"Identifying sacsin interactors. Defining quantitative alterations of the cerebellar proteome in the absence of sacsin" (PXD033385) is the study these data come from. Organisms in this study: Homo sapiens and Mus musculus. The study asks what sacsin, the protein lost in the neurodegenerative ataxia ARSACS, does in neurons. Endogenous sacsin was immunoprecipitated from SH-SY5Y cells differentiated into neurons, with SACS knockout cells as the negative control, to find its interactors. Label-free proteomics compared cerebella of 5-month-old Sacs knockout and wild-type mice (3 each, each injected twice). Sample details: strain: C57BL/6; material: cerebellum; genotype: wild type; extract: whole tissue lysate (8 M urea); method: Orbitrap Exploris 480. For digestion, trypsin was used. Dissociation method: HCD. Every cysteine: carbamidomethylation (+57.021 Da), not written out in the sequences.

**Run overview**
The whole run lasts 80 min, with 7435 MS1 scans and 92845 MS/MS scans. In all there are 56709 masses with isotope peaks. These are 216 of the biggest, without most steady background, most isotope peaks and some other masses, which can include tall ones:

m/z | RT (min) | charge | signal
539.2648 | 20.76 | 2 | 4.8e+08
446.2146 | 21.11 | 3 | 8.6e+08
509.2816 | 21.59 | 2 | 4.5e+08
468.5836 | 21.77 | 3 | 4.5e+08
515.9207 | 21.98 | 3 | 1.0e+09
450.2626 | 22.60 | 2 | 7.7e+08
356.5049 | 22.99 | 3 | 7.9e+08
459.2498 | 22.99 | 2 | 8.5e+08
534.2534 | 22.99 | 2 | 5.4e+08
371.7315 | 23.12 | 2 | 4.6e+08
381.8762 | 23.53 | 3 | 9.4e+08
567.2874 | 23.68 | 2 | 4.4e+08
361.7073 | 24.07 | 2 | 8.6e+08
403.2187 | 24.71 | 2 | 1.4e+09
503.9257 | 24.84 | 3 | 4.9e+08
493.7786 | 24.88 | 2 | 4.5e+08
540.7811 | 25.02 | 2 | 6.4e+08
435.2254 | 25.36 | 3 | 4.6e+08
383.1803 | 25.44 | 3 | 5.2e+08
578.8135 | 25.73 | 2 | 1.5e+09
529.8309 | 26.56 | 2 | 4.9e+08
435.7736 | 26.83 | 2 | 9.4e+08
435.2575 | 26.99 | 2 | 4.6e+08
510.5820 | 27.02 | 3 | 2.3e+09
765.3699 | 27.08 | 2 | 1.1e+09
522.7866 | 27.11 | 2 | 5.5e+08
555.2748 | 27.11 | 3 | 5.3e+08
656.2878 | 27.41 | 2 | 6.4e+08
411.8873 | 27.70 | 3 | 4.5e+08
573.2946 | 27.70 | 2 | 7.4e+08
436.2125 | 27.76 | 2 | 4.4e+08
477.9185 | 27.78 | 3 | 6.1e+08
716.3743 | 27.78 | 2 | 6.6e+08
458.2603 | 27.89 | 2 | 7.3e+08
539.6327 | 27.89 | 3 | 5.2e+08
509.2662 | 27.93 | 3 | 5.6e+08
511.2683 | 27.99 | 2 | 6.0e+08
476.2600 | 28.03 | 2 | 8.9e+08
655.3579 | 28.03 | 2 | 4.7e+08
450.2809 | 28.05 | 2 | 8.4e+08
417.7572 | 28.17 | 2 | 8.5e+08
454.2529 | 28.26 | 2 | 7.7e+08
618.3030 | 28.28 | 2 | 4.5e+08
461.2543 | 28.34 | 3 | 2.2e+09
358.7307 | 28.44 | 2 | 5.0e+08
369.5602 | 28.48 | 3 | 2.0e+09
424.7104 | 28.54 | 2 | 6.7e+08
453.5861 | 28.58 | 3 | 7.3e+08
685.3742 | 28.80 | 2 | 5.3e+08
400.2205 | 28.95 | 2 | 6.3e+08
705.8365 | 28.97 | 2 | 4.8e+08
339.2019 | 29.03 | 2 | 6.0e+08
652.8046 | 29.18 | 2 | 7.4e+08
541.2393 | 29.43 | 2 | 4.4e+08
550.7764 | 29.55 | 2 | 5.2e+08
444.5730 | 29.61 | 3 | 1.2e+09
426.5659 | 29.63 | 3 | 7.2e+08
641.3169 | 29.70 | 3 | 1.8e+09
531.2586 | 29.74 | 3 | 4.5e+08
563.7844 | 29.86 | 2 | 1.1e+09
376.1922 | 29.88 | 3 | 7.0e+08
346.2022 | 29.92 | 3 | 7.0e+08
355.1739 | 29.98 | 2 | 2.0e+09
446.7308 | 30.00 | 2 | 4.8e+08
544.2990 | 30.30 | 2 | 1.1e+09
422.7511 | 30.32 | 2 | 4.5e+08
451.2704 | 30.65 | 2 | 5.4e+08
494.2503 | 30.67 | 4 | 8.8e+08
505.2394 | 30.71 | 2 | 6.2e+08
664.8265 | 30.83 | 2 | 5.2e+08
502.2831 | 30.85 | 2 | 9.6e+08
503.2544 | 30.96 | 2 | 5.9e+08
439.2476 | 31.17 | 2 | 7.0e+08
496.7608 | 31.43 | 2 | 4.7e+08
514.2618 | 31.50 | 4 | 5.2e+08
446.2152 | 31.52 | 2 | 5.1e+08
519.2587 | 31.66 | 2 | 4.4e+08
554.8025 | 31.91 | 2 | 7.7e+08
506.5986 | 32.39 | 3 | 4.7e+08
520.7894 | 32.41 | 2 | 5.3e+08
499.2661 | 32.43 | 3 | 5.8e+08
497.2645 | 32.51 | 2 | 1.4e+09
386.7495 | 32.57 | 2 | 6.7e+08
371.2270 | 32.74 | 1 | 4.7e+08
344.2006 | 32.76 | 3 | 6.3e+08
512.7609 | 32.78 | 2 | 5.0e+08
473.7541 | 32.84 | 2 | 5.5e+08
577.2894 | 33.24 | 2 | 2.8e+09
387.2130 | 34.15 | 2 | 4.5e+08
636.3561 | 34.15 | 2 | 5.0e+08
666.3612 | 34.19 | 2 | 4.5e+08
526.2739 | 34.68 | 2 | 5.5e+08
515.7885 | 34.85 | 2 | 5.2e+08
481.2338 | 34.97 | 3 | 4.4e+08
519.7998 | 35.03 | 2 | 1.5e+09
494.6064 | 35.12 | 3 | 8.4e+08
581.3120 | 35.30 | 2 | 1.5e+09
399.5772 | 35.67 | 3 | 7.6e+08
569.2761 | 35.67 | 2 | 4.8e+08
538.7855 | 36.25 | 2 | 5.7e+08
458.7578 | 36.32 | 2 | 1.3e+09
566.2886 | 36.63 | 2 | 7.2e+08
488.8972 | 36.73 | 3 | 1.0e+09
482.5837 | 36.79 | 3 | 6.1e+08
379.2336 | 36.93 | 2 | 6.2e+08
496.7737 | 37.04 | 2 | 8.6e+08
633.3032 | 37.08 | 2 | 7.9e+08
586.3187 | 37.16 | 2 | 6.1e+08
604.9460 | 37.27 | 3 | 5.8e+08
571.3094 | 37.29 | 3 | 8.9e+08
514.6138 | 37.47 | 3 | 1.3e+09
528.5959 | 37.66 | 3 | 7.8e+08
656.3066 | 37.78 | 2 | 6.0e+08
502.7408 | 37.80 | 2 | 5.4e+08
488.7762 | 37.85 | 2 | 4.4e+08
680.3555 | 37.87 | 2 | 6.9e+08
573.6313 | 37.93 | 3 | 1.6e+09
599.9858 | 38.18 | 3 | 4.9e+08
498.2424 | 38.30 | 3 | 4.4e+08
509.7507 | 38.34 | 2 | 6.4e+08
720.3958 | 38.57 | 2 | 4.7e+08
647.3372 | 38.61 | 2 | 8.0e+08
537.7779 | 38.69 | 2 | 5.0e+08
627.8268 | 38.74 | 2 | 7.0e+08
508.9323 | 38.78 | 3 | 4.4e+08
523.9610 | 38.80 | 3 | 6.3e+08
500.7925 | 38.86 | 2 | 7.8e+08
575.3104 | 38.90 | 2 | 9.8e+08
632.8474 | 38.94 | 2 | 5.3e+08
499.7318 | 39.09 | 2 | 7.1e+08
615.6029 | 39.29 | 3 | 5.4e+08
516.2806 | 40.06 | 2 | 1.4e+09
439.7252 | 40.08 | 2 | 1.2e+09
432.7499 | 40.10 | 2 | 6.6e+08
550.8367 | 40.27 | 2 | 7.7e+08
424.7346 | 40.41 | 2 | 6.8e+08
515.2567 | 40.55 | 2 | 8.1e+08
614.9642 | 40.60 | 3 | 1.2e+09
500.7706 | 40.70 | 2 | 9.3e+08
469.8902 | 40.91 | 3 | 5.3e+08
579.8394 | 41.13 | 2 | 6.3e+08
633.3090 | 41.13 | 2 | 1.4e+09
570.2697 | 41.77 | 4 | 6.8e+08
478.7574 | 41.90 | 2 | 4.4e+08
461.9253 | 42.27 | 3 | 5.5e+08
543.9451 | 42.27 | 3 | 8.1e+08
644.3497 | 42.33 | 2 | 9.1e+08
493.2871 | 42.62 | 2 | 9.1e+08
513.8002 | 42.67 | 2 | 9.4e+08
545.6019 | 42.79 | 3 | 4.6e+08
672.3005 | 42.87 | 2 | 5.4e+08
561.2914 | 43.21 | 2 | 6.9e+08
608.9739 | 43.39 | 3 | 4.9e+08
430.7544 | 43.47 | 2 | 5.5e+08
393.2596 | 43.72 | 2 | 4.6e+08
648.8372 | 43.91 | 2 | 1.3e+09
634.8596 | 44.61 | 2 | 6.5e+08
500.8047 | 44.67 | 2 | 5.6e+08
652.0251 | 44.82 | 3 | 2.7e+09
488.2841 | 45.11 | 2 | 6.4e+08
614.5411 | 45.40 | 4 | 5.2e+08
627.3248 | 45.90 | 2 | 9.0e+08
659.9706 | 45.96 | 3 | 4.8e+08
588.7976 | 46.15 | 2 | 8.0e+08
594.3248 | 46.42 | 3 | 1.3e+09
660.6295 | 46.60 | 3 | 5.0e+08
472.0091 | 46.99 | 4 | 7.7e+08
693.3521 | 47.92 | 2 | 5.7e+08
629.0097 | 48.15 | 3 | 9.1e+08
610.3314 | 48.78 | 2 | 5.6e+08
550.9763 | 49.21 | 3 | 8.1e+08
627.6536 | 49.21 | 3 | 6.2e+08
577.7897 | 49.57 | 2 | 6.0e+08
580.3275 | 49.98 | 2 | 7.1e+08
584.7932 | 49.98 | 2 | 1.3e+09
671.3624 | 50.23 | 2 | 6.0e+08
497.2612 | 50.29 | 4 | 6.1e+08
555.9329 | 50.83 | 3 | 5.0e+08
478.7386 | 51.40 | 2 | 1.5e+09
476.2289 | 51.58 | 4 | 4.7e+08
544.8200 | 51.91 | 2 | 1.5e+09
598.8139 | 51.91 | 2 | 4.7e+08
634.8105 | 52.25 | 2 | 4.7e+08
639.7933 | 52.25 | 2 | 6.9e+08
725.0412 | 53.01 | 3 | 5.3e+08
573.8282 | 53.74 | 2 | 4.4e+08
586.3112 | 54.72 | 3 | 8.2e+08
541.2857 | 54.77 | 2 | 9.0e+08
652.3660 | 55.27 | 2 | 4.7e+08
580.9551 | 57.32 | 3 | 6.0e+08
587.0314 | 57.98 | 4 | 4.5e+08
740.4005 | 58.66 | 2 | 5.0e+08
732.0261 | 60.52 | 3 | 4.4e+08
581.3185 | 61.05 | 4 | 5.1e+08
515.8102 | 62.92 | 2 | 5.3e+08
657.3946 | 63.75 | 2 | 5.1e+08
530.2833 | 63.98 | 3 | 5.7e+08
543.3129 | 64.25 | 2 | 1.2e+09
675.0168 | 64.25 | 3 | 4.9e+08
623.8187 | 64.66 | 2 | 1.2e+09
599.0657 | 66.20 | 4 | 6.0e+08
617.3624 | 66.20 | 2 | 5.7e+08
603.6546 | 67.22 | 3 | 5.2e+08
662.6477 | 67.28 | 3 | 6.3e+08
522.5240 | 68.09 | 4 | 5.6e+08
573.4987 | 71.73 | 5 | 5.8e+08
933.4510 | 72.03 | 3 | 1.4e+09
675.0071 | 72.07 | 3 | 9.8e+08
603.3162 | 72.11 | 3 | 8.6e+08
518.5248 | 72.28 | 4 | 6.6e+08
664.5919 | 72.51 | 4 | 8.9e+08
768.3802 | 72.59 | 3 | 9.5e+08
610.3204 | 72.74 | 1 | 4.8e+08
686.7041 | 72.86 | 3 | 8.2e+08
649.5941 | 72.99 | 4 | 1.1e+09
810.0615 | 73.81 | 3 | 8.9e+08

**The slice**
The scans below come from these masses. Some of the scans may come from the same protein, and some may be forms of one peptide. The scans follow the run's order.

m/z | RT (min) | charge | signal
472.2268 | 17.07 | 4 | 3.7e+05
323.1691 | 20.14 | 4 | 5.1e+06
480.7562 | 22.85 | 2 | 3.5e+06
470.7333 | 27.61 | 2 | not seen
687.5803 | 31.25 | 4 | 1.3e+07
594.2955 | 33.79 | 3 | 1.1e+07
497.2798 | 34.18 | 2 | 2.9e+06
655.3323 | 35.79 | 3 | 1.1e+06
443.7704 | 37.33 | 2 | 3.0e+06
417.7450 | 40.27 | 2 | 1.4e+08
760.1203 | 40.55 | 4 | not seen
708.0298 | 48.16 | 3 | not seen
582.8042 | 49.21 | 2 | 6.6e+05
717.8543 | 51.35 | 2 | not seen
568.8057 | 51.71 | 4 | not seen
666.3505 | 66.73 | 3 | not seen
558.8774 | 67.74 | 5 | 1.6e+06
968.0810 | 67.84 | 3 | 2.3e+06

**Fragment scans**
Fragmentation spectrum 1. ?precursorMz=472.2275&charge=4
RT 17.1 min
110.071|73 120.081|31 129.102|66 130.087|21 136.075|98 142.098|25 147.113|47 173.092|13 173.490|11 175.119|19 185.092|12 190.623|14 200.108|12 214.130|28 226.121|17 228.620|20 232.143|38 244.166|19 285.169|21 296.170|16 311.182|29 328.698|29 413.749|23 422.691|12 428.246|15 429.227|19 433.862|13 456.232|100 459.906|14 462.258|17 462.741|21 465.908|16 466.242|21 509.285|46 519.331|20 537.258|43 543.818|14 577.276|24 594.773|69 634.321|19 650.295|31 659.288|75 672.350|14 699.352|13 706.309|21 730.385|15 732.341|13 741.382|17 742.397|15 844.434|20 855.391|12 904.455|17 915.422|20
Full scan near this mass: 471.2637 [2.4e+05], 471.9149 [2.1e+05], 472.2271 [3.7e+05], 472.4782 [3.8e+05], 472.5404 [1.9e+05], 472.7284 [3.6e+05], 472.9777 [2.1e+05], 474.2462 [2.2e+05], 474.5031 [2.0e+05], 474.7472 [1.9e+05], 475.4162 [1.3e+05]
Interpreted peaks: 175.119 = y1 +R | 296.170 = y4(2+) +YRP | 429.227 = y6(2+) +HE | 537.258 = y8(2+) +ES | 594.773 = y9(2+) +D | 659.288 = y10(2+) +E | 577.276 = y14(3+) | 285.169 = b2 +RQ | 200.108 = b3(2+) +N | 456.232 = b4 +G | 228.620 = b4(2+) | 650.295 = y10-H2O(2+) | 110.071 = H immonium | 136.075 = Y immonium
Suggested sequence: RQNGIEDESHEYRPR
Certainty: confident

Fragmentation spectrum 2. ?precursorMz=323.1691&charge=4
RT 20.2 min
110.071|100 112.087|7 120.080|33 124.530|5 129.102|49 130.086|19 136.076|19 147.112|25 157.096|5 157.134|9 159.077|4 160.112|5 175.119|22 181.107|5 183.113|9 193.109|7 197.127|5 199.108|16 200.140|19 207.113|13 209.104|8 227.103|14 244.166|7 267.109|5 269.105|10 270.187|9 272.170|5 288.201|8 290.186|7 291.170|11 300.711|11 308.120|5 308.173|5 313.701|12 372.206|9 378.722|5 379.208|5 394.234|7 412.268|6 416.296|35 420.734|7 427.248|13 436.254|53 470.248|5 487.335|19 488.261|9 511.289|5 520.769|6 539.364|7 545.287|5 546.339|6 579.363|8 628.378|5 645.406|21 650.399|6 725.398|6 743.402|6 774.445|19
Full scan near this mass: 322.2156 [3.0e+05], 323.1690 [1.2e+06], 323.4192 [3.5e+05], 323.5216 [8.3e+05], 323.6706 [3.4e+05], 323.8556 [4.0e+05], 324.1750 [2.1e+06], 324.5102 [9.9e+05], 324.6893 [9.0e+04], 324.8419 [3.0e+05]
Interpreted peaks: 147.112 = y1 +K | 416.296 = y3 +IR | 579.363 = y4 +Y | 290.186 = y4(2+) | 650.399 = y5 +A | 394.234 = y6(2+) +H | 511.289 = y8(2+) +SF | 269.105 = b2 +HM | 129.102 = y1-H2O | 130.086 = y1-NH3 | 200.140 = y3-NH3(2+) | 110.071 = H immonium | 112.087 = R-NH3 immonium | 120.080 = F immonium | 136.076 = Y immonium
Suggested sequence: HMSFHAYIRK
Certainty: confident

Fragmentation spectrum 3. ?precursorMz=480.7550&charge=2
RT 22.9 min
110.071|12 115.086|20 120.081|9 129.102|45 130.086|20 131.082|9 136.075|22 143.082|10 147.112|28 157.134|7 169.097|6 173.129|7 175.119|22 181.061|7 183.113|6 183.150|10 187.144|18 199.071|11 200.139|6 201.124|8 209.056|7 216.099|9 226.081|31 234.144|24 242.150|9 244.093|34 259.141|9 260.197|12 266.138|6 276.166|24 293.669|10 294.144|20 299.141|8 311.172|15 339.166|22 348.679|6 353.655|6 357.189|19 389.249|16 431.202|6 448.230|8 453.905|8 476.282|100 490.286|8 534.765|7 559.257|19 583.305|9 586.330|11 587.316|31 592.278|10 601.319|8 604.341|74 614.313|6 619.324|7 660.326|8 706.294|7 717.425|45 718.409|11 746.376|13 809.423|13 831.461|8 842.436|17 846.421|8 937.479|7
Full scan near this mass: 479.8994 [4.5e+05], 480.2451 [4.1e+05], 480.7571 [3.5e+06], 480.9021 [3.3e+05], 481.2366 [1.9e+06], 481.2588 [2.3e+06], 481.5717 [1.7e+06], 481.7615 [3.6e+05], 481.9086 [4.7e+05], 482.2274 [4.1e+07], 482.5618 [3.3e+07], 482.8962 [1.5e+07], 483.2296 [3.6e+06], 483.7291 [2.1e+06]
Interpreted peaks: 175.119 = y1 +R | 276.166 = y2 +T | 389.249 = y3 +I | 476.282 = y4 +S | 604.341 = y5 +Q | 717.425 = y6 +L | 831.461 = y7 +N | 244.093 = b2 +EN | 259.141 = y2-NH3 | 586.330 = y5-H2O | 587.316 = y5-NH3 | 293.669 = y5-H2O(2+) | 226.081 = b2-H2O | 339.166 = b3-H2O | 216.099 = a2 | 173.129 = int(SI-CO) | 183.113 = int(SI-H2O) | 201.124 = int(SI) | 242.150 = int(LQ)
Suggested sequence: ENLQSITR
Certainty: probable

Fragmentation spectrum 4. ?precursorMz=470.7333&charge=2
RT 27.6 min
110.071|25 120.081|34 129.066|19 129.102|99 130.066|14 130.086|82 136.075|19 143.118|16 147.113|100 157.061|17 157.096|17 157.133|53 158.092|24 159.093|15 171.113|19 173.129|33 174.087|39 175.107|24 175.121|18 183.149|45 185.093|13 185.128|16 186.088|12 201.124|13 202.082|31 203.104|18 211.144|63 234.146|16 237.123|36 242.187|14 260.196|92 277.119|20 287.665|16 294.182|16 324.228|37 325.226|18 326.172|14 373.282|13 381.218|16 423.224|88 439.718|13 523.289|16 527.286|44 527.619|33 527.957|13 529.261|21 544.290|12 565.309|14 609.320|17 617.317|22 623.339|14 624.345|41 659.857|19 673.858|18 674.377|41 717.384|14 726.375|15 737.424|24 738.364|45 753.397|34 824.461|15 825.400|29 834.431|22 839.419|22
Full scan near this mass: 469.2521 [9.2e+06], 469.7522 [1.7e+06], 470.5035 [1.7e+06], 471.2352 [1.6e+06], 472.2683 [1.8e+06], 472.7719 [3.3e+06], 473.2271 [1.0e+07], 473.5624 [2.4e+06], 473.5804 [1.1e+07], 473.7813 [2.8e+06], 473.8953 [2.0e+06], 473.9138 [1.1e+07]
Interpreted peaks: 147.113 = y1 +K | 294.182 = y2 +F | 381.218 = y3 +S | 609.320 = y5 +DL | 738.364 = y6 +E | 839.419 = y7 +T | 203.104 = b2 +TT | 129.102 = y1-H2O | 130.086 = y1-NH3 | 185.093 = b2-H2O | 175.107 = a2 | 120.081 = F immonium
Suggested sequence: TTEDLSFK
Certainty: probable

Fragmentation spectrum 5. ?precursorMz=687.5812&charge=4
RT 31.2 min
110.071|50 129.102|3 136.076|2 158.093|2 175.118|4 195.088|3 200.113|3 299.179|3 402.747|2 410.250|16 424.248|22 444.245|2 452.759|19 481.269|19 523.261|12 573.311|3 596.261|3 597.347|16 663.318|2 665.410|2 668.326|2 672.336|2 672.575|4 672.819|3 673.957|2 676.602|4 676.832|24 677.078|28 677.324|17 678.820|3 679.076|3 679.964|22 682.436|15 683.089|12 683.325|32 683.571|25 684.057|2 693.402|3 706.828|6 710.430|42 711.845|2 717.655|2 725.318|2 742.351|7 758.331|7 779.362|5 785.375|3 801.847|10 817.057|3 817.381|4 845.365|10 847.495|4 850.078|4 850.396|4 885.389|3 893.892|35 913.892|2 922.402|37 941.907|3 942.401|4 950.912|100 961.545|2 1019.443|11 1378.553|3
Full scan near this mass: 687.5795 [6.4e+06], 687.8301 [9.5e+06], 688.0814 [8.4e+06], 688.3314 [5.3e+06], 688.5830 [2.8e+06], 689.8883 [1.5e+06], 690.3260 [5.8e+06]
Interpreted peaks: -
Suggested sequence: unassigned

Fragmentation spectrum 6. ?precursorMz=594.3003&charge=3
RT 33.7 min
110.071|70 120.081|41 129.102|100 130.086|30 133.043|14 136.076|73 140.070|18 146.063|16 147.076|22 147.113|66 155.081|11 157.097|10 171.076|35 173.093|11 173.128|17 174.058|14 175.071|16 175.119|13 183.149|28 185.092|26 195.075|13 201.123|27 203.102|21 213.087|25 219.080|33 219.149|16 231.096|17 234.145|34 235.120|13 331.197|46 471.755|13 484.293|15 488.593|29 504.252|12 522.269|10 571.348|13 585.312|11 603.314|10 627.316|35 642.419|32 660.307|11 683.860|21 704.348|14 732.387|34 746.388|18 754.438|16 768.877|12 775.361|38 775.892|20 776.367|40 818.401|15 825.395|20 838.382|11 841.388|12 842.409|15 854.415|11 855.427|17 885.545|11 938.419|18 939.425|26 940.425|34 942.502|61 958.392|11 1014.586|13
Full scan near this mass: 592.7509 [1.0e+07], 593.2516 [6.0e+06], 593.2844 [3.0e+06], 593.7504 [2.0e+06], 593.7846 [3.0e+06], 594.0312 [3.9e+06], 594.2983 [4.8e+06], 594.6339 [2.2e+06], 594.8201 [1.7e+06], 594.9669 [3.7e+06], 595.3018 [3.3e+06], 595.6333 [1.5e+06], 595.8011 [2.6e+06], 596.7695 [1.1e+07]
Interpreted peaks: 147.113 = y1 +K | 234.145 = y2 +S | 331.197 = y3 +P | 746.388 = y6 +TWQ | 942.502 = y8 +PV | 471.755 = y8(2+) | 627.316 = y11(2+) +SSH | 683.860 = y12(2+) +I | 732.387 = y13(2+) +P | 488.593 = y13(3+) | 231.096 = b2 +ET | 129.102 = y1-H2O | 130.086 = y1-NH3 | 157.097 = y3-H2O(2+) | 213.087 = b2-H2O | 203.102 = a2 | 522.269 = int(PISSH) | 110.071 = H immonium
Suggested sequence: ETSPISSHPVTWQPSK
Certainty: confident

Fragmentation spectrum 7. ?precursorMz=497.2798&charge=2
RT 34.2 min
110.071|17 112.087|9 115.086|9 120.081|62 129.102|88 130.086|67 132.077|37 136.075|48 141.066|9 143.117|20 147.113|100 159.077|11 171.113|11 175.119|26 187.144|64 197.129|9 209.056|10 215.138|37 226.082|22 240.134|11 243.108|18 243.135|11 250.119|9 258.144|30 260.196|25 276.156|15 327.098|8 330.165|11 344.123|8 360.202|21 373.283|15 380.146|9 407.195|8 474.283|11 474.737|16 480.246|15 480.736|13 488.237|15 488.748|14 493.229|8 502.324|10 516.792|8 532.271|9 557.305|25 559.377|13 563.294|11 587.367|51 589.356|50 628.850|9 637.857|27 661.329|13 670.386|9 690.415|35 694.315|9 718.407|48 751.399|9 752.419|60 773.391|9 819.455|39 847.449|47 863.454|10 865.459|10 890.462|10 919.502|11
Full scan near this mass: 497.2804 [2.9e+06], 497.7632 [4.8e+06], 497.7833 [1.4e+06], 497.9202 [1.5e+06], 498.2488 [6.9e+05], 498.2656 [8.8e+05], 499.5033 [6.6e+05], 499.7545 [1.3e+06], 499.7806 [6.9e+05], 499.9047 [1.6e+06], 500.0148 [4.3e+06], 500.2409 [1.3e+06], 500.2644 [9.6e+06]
Interpreted peaks: 147.113 = y1 +K | 276.156 = y2 +E | 407.195 = y3 +M | 474.283 = b4 | 587.367 = b5 +L | 718.407 = b6 +M | 847.449 = b7 +E | 129.102 = y1-H2O | 130.086 = y1-NH3 | 258.144 = y2-H2O | 690.415 = a6 | 819.455 = a7 | 112.087 = R-NH3 immonium | 120.081 = F immonium
Suggested sequence: RIFGLMEK
Certainty: probable

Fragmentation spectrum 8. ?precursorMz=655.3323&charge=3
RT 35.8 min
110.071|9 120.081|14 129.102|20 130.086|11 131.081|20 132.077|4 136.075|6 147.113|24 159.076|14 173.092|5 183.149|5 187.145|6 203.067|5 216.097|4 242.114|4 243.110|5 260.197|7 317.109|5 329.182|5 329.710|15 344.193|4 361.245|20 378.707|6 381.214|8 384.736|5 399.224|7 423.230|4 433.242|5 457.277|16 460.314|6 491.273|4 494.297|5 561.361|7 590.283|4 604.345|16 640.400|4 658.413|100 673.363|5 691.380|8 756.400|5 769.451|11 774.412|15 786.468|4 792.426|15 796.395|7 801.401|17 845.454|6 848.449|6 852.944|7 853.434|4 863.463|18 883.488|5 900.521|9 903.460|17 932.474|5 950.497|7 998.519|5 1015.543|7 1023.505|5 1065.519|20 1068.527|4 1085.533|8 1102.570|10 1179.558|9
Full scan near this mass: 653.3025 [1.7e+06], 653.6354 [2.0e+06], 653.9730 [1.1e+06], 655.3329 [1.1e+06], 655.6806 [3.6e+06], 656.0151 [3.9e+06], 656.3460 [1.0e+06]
Interpreted peaks: 147.113 = y1 +K | 848.449 = y8 | 796.395 = y14(2+) | 852.944 = y15(2+) +L | 903.460 = y16(2+) +T | 159.076 = b2 +SA | 129.102 = y1-H2O | 130.086 = y1-NH3 | 242.114 = b3-H2O | 131.081 = a2
Suggested sequence: SATLDRIQACTQQGLSSK
Certainty: probable
Another precursor seems to contribute: KSQIFSTASDNQPTVTIK (3+, m/z 655.68): 260.197 = y2 | 344.193 = b3 | 361.245 = y3 | 457.277 = b4 | 460.314 = y4 | 561.361 = y5 | 604.345 = b5 | 658.413 = y6 | 691.380 = b6 | 786.468 = y7 | 792.426 = b7 | 863.463 = b8 | 950.497 = b9 | 1015.543 = y9 | 1065.519 = b10 | 1102.570 = y10 | 1179.558 = b11

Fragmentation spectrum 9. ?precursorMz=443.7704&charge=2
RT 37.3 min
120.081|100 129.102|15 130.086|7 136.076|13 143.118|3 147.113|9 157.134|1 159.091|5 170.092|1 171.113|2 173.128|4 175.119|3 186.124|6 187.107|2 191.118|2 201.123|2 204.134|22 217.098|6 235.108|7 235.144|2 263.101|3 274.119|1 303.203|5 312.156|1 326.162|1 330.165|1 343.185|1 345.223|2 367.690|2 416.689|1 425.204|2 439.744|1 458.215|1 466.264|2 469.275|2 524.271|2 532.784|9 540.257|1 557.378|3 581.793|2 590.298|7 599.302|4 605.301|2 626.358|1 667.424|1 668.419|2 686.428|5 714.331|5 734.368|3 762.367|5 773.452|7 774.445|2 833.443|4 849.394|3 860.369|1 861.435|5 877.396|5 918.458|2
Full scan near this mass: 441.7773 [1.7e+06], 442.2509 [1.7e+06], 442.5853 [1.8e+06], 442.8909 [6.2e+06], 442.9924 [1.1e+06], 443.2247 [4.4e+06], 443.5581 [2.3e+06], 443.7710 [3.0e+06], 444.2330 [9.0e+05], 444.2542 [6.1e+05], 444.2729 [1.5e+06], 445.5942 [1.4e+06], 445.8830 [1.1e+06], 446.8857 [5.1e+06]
Interpreted peaks: 175.119 = y1 +R | 345.223 = y3 +GL | 557.378 = y5 +IV | 686.428 = y6 +E | 773.452 = y7 +S | 201.123 = b2 +LS | 330.165 = b3 +E | 312.156 = b3-H2O | 173.128 = a2
Suggested sequence: LSEIVGLR
Certainty: probable

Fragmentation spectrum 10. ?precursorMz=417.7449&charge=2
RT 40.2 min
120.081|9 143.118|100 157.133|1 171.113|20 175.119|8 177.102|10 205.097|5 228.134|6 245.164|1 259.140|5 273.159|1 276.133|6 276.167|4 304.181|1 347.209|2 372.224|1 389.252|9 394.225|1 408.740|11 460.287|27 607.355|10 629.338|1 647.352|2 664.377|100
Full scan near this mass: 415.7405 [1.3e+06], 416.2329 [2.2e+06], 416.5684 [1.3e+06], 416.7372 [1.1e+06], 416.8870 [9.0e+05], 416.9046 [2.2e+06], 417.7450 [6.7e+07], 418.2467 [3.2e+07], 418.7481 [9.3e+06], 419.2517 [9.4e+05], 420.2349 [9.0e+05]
Interpreted peaks: 175.119 = y1 +R | 276.167 = y2 +T | 389.252 = y3 +I | 460.287 = y4 +A | 607.355 = y5 +F | 304.181 = y5(2+) | 664.377 = y6 +G | 171.113 = b2 +GI | 228.134 = b3 +G | 259.140 = y2-NH3 | 372.224 = y3-NH3 | 647.352 = y6-NH3 | 143.118 = a2 | 408.740 = prec-H2O(2+) | 177.102 = int(GF-CO) | 205.097 = int(GF) | 276.133 = int(GFA) | 120.081 = F immonium
Suggested sequence: GIGFAITR
Certainty: confident

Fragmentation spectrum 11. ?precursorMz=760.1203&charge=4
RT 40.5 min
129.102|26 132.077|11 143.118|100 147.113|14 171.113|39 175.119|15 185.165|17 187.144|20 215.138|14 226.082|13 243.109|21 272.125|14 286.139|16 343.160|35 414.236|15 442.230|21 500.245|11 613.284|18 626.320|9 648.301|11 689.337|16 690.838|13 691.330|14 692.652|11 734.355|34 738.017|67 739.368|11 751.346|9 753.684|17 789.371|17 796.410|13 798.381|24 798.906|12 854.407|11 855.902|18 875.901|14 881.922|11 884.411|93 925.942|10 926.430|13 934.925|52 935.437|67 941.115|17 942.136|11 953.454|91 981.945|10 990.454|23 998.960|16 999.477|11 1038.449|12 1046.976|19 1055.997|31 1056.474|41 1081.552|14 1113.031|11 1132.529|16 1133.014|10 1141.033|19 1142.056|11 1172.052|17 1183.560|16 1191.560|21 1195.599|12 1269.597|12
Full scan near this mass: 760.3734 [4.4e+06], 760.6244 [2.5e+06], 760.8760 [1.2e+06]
Interpreted peaks: 147.113 = y1 +K | 613.284 = y5 | 953.454 = y9 | 1081.552 = y10 +K | 1195.599 = y11 +N | 690.838 = y13(2+) +GQ | 734.355 = y14(2+) +S | 798.381 = y15(2+) +Q | 855.902 = y16(2+) +D | 884.411 = y17(2+) +G | 934.925 = y18(2+) +T | 998.960 = y19(2+) +Q | 1055.997 = y20(2+) +N | 1141.033 = y22(2+) +GI | 1191.560 = y23(2+) +T | 171.113 = b2 +AV | 286.139 = b3 +D | 343.160 = b4 +G | 442.230 = b5 +V | 129.102 = y1-H2O | 935.437 = y9-H2O | 789.371 = y15-H2O(2+) | 875.901 = y17-NH3(2+) | 925.942 = y18-H2O(2+) | 926.430 = y18-NH3(2+) | 990.454 = y19-NH3(2+) | 1046.976 = y20-H2O(2+) | 1132.529 = y22-NH3(2+) | 796.410 = b9-H2O | 143.118 = a2 | 414.236 = a5 | 187.144 = int(TL-CO) | 215.138 = int(TL) | 243.109 = int(NQ) | 272.125 = int(VDG)
Suggested sequence: AVDGVTLTGINQTGDQSGQNKPGSVSSYEK
Certainty: confident

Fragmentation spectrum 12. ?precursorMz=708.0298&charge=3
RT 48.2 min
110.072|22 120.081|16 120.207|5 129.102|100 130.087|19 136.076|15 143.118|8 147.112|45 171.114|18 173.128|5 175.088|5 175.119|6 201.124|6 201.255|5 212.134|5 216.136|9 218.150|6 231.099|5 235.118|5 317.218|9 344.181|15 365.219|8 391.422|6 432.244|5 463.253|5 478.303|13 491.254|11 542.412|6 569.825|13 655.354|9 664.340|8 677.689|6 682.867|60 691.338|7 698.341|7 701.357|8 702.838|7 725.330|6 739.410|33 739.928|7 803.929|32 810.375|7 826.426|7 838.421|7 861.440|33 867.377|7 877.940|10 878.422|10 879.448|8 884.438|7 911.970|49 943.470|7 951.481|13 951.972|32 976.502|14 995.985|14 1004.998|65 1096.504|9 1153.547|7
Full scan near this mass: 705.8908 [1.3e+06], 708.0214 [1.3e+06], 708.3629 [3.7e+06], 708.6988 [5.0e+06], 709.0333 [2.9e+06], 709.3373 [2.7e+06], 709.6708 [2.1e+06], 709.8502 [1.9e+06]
Interpreted peaks: 175.119 = y1 +R | 655.354 = y7 | 569.825 = y11(2+) | 682.867 = y13(2+) +PE | 739.410 = y14(2+) +L | 803.929 = y15(2+) +E | 861.440 = y16(2+) +D | 911.970 = y17(2+) +T | 976.502 = y18(2+) +E | 1004.998 = y19(2+) +G | 171.114 = b2 +IG | 995.985 = y19-H2O(2+) | 143.118 = a2
Suggested sequence: IGETDELPEIRVDAASPGPR
Certainty: confident

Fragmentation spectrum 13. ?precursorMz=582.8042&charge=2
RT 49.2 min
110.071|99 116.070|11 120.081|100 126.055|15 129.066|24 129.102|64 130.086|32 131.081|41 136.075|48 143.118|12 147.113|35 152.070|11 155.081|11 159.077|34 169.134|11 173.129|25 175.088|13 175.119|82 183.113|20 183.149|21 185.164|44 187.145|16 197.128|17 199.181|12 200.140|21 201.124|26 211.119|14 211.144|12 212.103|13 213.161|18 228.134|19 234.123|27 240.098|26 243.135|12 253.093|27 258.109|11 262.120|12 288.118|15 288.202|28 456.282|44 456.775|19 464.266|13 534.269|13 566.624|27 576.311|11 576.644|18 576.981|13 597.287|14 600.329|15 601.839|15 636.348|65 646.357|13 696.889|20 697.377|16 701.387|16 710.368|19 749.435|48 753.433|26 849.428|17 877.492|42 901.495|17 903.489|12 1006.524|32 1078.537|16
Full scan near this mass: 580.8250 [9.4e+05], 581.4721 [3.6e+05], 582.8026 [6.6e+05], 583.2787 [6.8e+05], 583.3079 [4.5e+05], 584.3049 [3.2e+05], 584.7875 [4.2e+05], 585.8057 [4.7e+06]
Interpreted peaks: 175.119 = y1 +R | 288.202 = y2 +L | 636.348 = y5 +SNF | 749.435 = y6 +L | 877.492 = y7 +Q | 1006.524 = y8 +E | 159.077 = b2 +SA | 288.118 = b3 +E | 131.081 = a2 | 120.081 = F immonium
Suggested sequence: SAEQLSNFLR
Certainty: confident

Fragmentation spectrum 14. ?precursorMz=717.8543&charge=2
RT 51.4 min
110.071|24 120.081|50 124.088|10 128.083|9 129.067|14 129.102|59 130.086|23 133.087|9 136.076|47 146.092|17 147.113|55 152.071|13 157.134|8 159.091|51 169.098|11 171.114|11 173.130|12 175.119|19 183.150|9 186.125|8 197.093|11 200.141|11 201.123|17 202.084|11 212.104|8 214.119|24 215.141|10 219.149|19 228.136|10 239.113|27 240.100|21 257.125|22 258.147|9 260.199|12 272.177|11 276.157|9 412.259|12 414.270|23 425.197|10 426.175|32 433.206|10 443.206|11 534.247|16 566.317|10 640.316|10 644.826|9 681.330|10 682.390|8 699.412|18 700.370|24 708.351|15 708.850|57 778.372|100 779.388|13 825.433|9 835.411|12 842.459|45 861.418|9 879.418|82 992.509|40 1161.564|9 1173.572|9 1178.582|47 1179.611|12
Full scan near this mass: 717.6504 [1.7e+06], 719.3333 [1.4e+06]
Interpreted peaks: 147.113 = y1 +K | 433.206 = y4 +NGD | 534.247 = y5 +T | 681.330 = y6 +F | 778.372 = y7 +P | 879.418 = y8 +T | 992.509 = y9 +I | 1178.582 = y10 +W | 257.125 = b2 +QQ | 443.206 = b3 +W | 1173.572 = b10 | 129.102 = y1-H2O | 130.086 = y1-NH3 | 861.418 = y8-H2O | 1161.564 = y10-NH3 | 644.826 = y11-H2O(2+) | 239.113 = b2-H2O | 240.100 = b2-NH3 | 425.197 = b3-H2O | 426.175 = b3-NH3 | 640.316 = b5-NH3 | 708.850 = prec-H2O(2+) | 215.141 = int(IT) | 120.081 = F immonium | 159.091 = W immonium
Suggested sequence: QQWITPFTNGDK
Certainty: confident

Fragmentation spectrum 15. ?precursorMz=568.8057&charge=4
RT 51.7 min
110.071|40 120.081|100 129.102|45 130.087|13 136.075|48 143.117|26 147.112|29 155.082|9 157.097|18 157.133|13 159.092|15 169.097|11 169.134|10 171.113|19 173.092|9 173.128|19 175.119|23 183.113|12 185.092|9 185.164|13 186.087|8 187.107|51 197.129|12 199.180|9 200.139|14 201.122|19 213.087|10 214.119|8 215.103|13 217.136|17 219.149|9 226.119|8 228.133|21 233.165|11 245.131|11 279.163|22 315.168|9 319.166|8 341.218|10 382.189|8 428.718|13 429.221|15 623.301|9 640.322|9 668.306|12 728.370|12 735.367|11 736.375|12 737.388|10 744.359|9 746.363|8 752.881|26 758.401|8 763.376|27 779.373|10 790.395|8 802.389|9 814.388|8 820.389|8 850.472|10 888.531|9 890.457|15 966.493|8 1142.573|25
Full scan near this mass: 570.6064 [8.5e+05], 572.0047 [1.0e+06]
Interpreted peaks: 175.119 = y1 +R | 623.301 = y5 | 1142.573 = y10 | 640.322 = y11(2+) +H | 752.881 = y13(2+) +PQ | 966.493 = y17(2+) | 157.097 = b2 +VG | 228.133 = b3 +A | 341.218 = b4 +I | 428.718 = y7-NH3(2+) | 744.359 = y13-NH3(2+) | 129.102 = a2 | 200.139 = a3 | 315.168 = int(SIN) | 110.071 = H immonium
Suggested sequence: VGAISINIPQHPATLHSMMVR
Certainty: probable

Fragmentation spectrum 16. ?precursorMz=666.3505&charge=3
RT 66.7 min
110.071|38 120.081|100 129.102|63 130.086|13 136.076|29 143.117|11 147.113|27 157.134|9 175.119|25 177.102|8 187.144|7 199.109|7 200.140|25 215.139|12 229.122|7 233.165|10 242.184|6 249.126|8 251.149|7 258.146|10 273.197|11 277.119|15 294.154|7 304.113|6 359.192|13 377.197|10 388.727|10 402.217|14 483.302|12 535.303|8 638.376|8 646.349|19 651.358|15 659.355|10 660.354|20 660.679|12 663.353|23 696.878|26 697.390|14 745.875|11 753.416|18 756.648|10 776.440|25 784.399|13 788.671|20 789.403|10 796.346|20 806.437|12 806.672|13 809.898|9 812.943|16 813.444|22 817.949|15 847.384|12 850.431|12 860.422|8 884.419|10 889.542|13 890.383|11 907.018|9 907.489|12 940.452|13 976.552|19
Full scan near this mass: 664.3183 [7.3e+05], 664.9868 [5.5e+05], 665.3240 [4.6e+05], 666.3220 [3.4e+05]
Interpreted peaks: 147.113 = y1 +K | 535.303 = y4 +MTR | 663.353 = y5 +Q | 776.440 = y6 +L | 388.727 = y6(2+) | 889.542 = y7 +I | 976.552 = y8 +S | 646.349 = y11(2+) +SDL | 696.878 = y12(2+) +T | 753.416 = y13(2+) +L | 817.949 = y14(2+) +E | 129.102 = y1-H2O | 130.086 = y1-NH3 | 890.383 = b8-H2O | 660.354 = prec-H2O(3+) | 660.679 = prec-NH3(3+) | 304.113 = int(TSD) | 120.081 = F immonium
Suggested sequence: QSFELTSDLSILQMTRK
Certainty: confident

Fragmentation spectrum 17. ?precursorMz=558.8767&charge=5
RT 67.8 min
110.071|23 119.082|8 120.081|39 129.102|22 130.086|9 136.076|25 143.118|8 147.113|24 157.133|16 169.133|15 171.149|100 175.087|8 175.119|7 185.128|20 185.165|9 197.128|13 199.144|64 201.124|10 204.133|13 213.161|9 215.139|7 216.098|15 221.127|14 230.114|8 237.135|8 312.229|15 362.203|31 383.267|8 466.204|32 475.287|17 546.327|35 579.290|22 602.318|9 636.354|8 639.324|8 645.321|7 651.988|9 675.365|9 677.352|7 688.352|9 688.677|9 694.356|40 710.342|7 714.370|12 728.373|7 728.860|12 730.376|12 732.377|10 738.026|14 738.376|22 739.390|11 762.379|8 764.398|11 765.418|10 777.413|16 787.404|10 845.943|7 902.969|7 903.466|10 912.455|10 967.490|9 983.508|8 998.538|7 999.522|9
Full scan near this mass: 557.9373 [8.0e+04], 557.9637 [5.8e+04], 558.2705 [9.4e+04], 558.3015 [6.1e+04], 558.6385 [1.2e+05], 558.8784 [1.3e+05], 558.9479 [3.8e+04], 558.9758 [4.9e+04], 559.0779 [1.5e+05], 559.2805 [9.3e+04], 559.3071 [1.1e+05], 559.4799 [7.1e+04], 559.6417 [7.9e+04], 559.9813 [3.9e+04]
Interpreted peaks: 147.113 = y1 +K | 636.354 = y4 +FWR | 677.352 = y10(2+) | 777.413 = y12(2+) +TV | 845.943 = y13(2+) +H | 902.969 = y14(2+) +N | 602.318 = y14(3+) | 967.490 = y15(2+) +E | 645.321 = y15(3+) | 694.356 = y16(3+) +F | 738.026 = y17(3+) +M | 237.135 = b2 +HV | 466.204 = b4 +DN | 579.290 = b5 +I | 710.342 = b6 +M | 129.102 = y1-H2O | 130.086 = y1-NH3 | 110.071 = H immonium | 120.081 = F immonium | 903.466 = y14(2+)+i
Suggested sequence: HVDNIMFENHTVADRFLDFWRK
Certainty: confident

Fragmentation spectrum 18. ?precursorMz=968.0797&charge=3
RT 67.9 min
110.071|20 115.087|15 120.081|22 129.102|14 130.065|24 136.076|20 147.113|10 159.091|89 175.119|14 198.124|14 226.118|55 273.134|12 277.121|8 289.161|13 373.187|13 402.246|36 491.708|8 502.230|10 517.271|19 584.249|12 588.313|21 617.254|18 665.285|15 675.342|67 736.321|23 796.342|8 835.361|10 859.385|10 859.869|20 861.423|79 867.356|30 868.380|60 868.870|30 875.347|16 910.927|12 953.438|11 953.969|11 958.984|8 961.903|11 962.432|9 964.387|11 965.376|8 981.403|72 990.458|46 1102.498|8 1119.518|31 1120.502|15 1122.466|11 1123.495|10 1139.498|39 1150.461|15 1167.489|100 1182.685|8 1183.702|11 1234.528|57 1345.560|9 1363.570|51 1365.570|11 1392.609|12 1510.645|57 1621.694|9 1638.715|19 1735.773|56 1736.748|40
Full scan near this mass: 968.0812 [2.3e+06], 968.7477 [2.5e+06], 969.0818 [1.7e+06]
Interpreted peaks: 175.119 = y1 +R | 289.161 = y2 +N | 402.246 = y3 +L | 517.271 = y4 +D | 588.313 = y5 +A | 675.342 = y6 +S | 861.423 = y7 +W | 990.458 = y8 +E | 1119.518 = y9 +E | 1234.528 = y10 +D | 1363.570 = y11 +E | 1510.645 = y12 +F | 1638.715 = y13 +Q | 1735.773 = y14 +P | 868.380 = y14(2+) | 665.285 = b7 | 736.321 = b8 +A | 867.356 = b9 +M | 981.403 = b10 +N | 1167.489 = b11 +W | 584.249 = b11(2+) | 1392.609 = b13 +PQ | 1102.498 = y9-NH3 | 1345.560 = y11-H2O | 1621.694 = y13-NH3 | 859.385 = y14-H2O(2+) | 859.869 = y14-NH3(2+) | 964.387 = b10-NH3 | 1150.461 = b11-NH3 | 198.124 = int(PQ-CO) | 226.118 = int(PQ) | 277.121 = int(FE) | 373.187 = int(PQF) | 502.230 = int(PQFE) | 617.254 = int(PQFED) | 110.071 = H immonium | 120.081 = F immonium | 159.091 = W immonium
Suggested sequence: ANHGPGMAMNWPQFEDEEWSADLNR
Certainty: confident

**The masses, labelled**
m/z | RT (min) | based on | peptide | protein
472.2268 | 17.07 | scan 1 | RQNGIEDESHEYRPR | Fry
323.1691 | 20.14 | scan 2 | HMSFHAYIRK | Nploc4
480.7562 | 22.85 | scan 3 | ENLQSITR | Rgs3
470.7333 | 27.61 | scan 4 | TTEDLSFK | Yes1
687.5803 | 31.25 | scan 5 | not assigned | -
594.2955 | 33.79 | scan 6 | ETSPISSHPVTWQPSK | Rims1
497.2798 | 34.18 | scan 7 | RIFGLMEK | Rgs3
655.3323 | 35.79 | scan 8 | SATLDRIQACTQQGLSSK | Fry
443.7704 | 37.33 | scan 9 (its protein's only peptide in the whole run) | LSEIVGLR | Lzts3 (rests on one peptide)
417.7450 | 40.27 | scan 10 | GIGFAITR | Cbr1 (or a close relative)
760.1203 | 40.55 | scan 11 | AVDGVTLTGINQTGDQSGQNKPGSVSSYEK | a variant or close relative of Pacsin2
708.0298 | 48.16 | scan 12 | IGETDELPEIRVDAASPGPR | Bltp1
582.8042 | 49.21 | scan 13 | SAEQLSNFLR | Fry
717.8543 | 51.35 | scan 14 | QQWITPFTNGDK | Acads
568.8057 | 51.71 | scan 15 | VGAISINIPQHPATLHSMMVR | Bltp1
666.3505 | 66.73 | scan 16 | QSFELTSDLSILQMTRK | Slmap
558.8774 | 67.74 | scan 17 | HVDNIMFENHTVADRFLDFWRK | Nploc4
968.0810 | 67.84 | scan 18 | ANHGPGMAMNWPQFEDEEWSADLNR | a variant or close relative of Pacsin2

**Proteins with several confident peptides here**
- Scans 1, 8 and 13: 3 peptides of Protein furry homolog (Fry, E9Q8I9). These scans cover residues 134-148, 1822-1831 and 2008-2025 of its 3020 residues.
- Scans 2 and 17: 2 peptides of Nuclear protein localization protein 4 homolog (Nploc4, P60670). These scans cover residues 161-170 and 222-243 of its 608 residues.
- Scans 3 and 7: 2 peptides of Regulator of G-protein signaling 3 (Rgs3, Q9DC04). These scans cover residues 918-925 and 934-941 of its 966 residues.
- Scans 11 and 18: 2 peptides of Protein kinase C and casein kinase substrate in neurons protein 2 (Pacsin2, Q9WVE8) or of its close relatives.
- Scans 12 and 15: 2 peptides of Bridge-like lipid transfer protein family member 1 (Bltp1, A2AAE1). These scans cover residues 2894-2914 and 3638-3657 of its 5005 residues.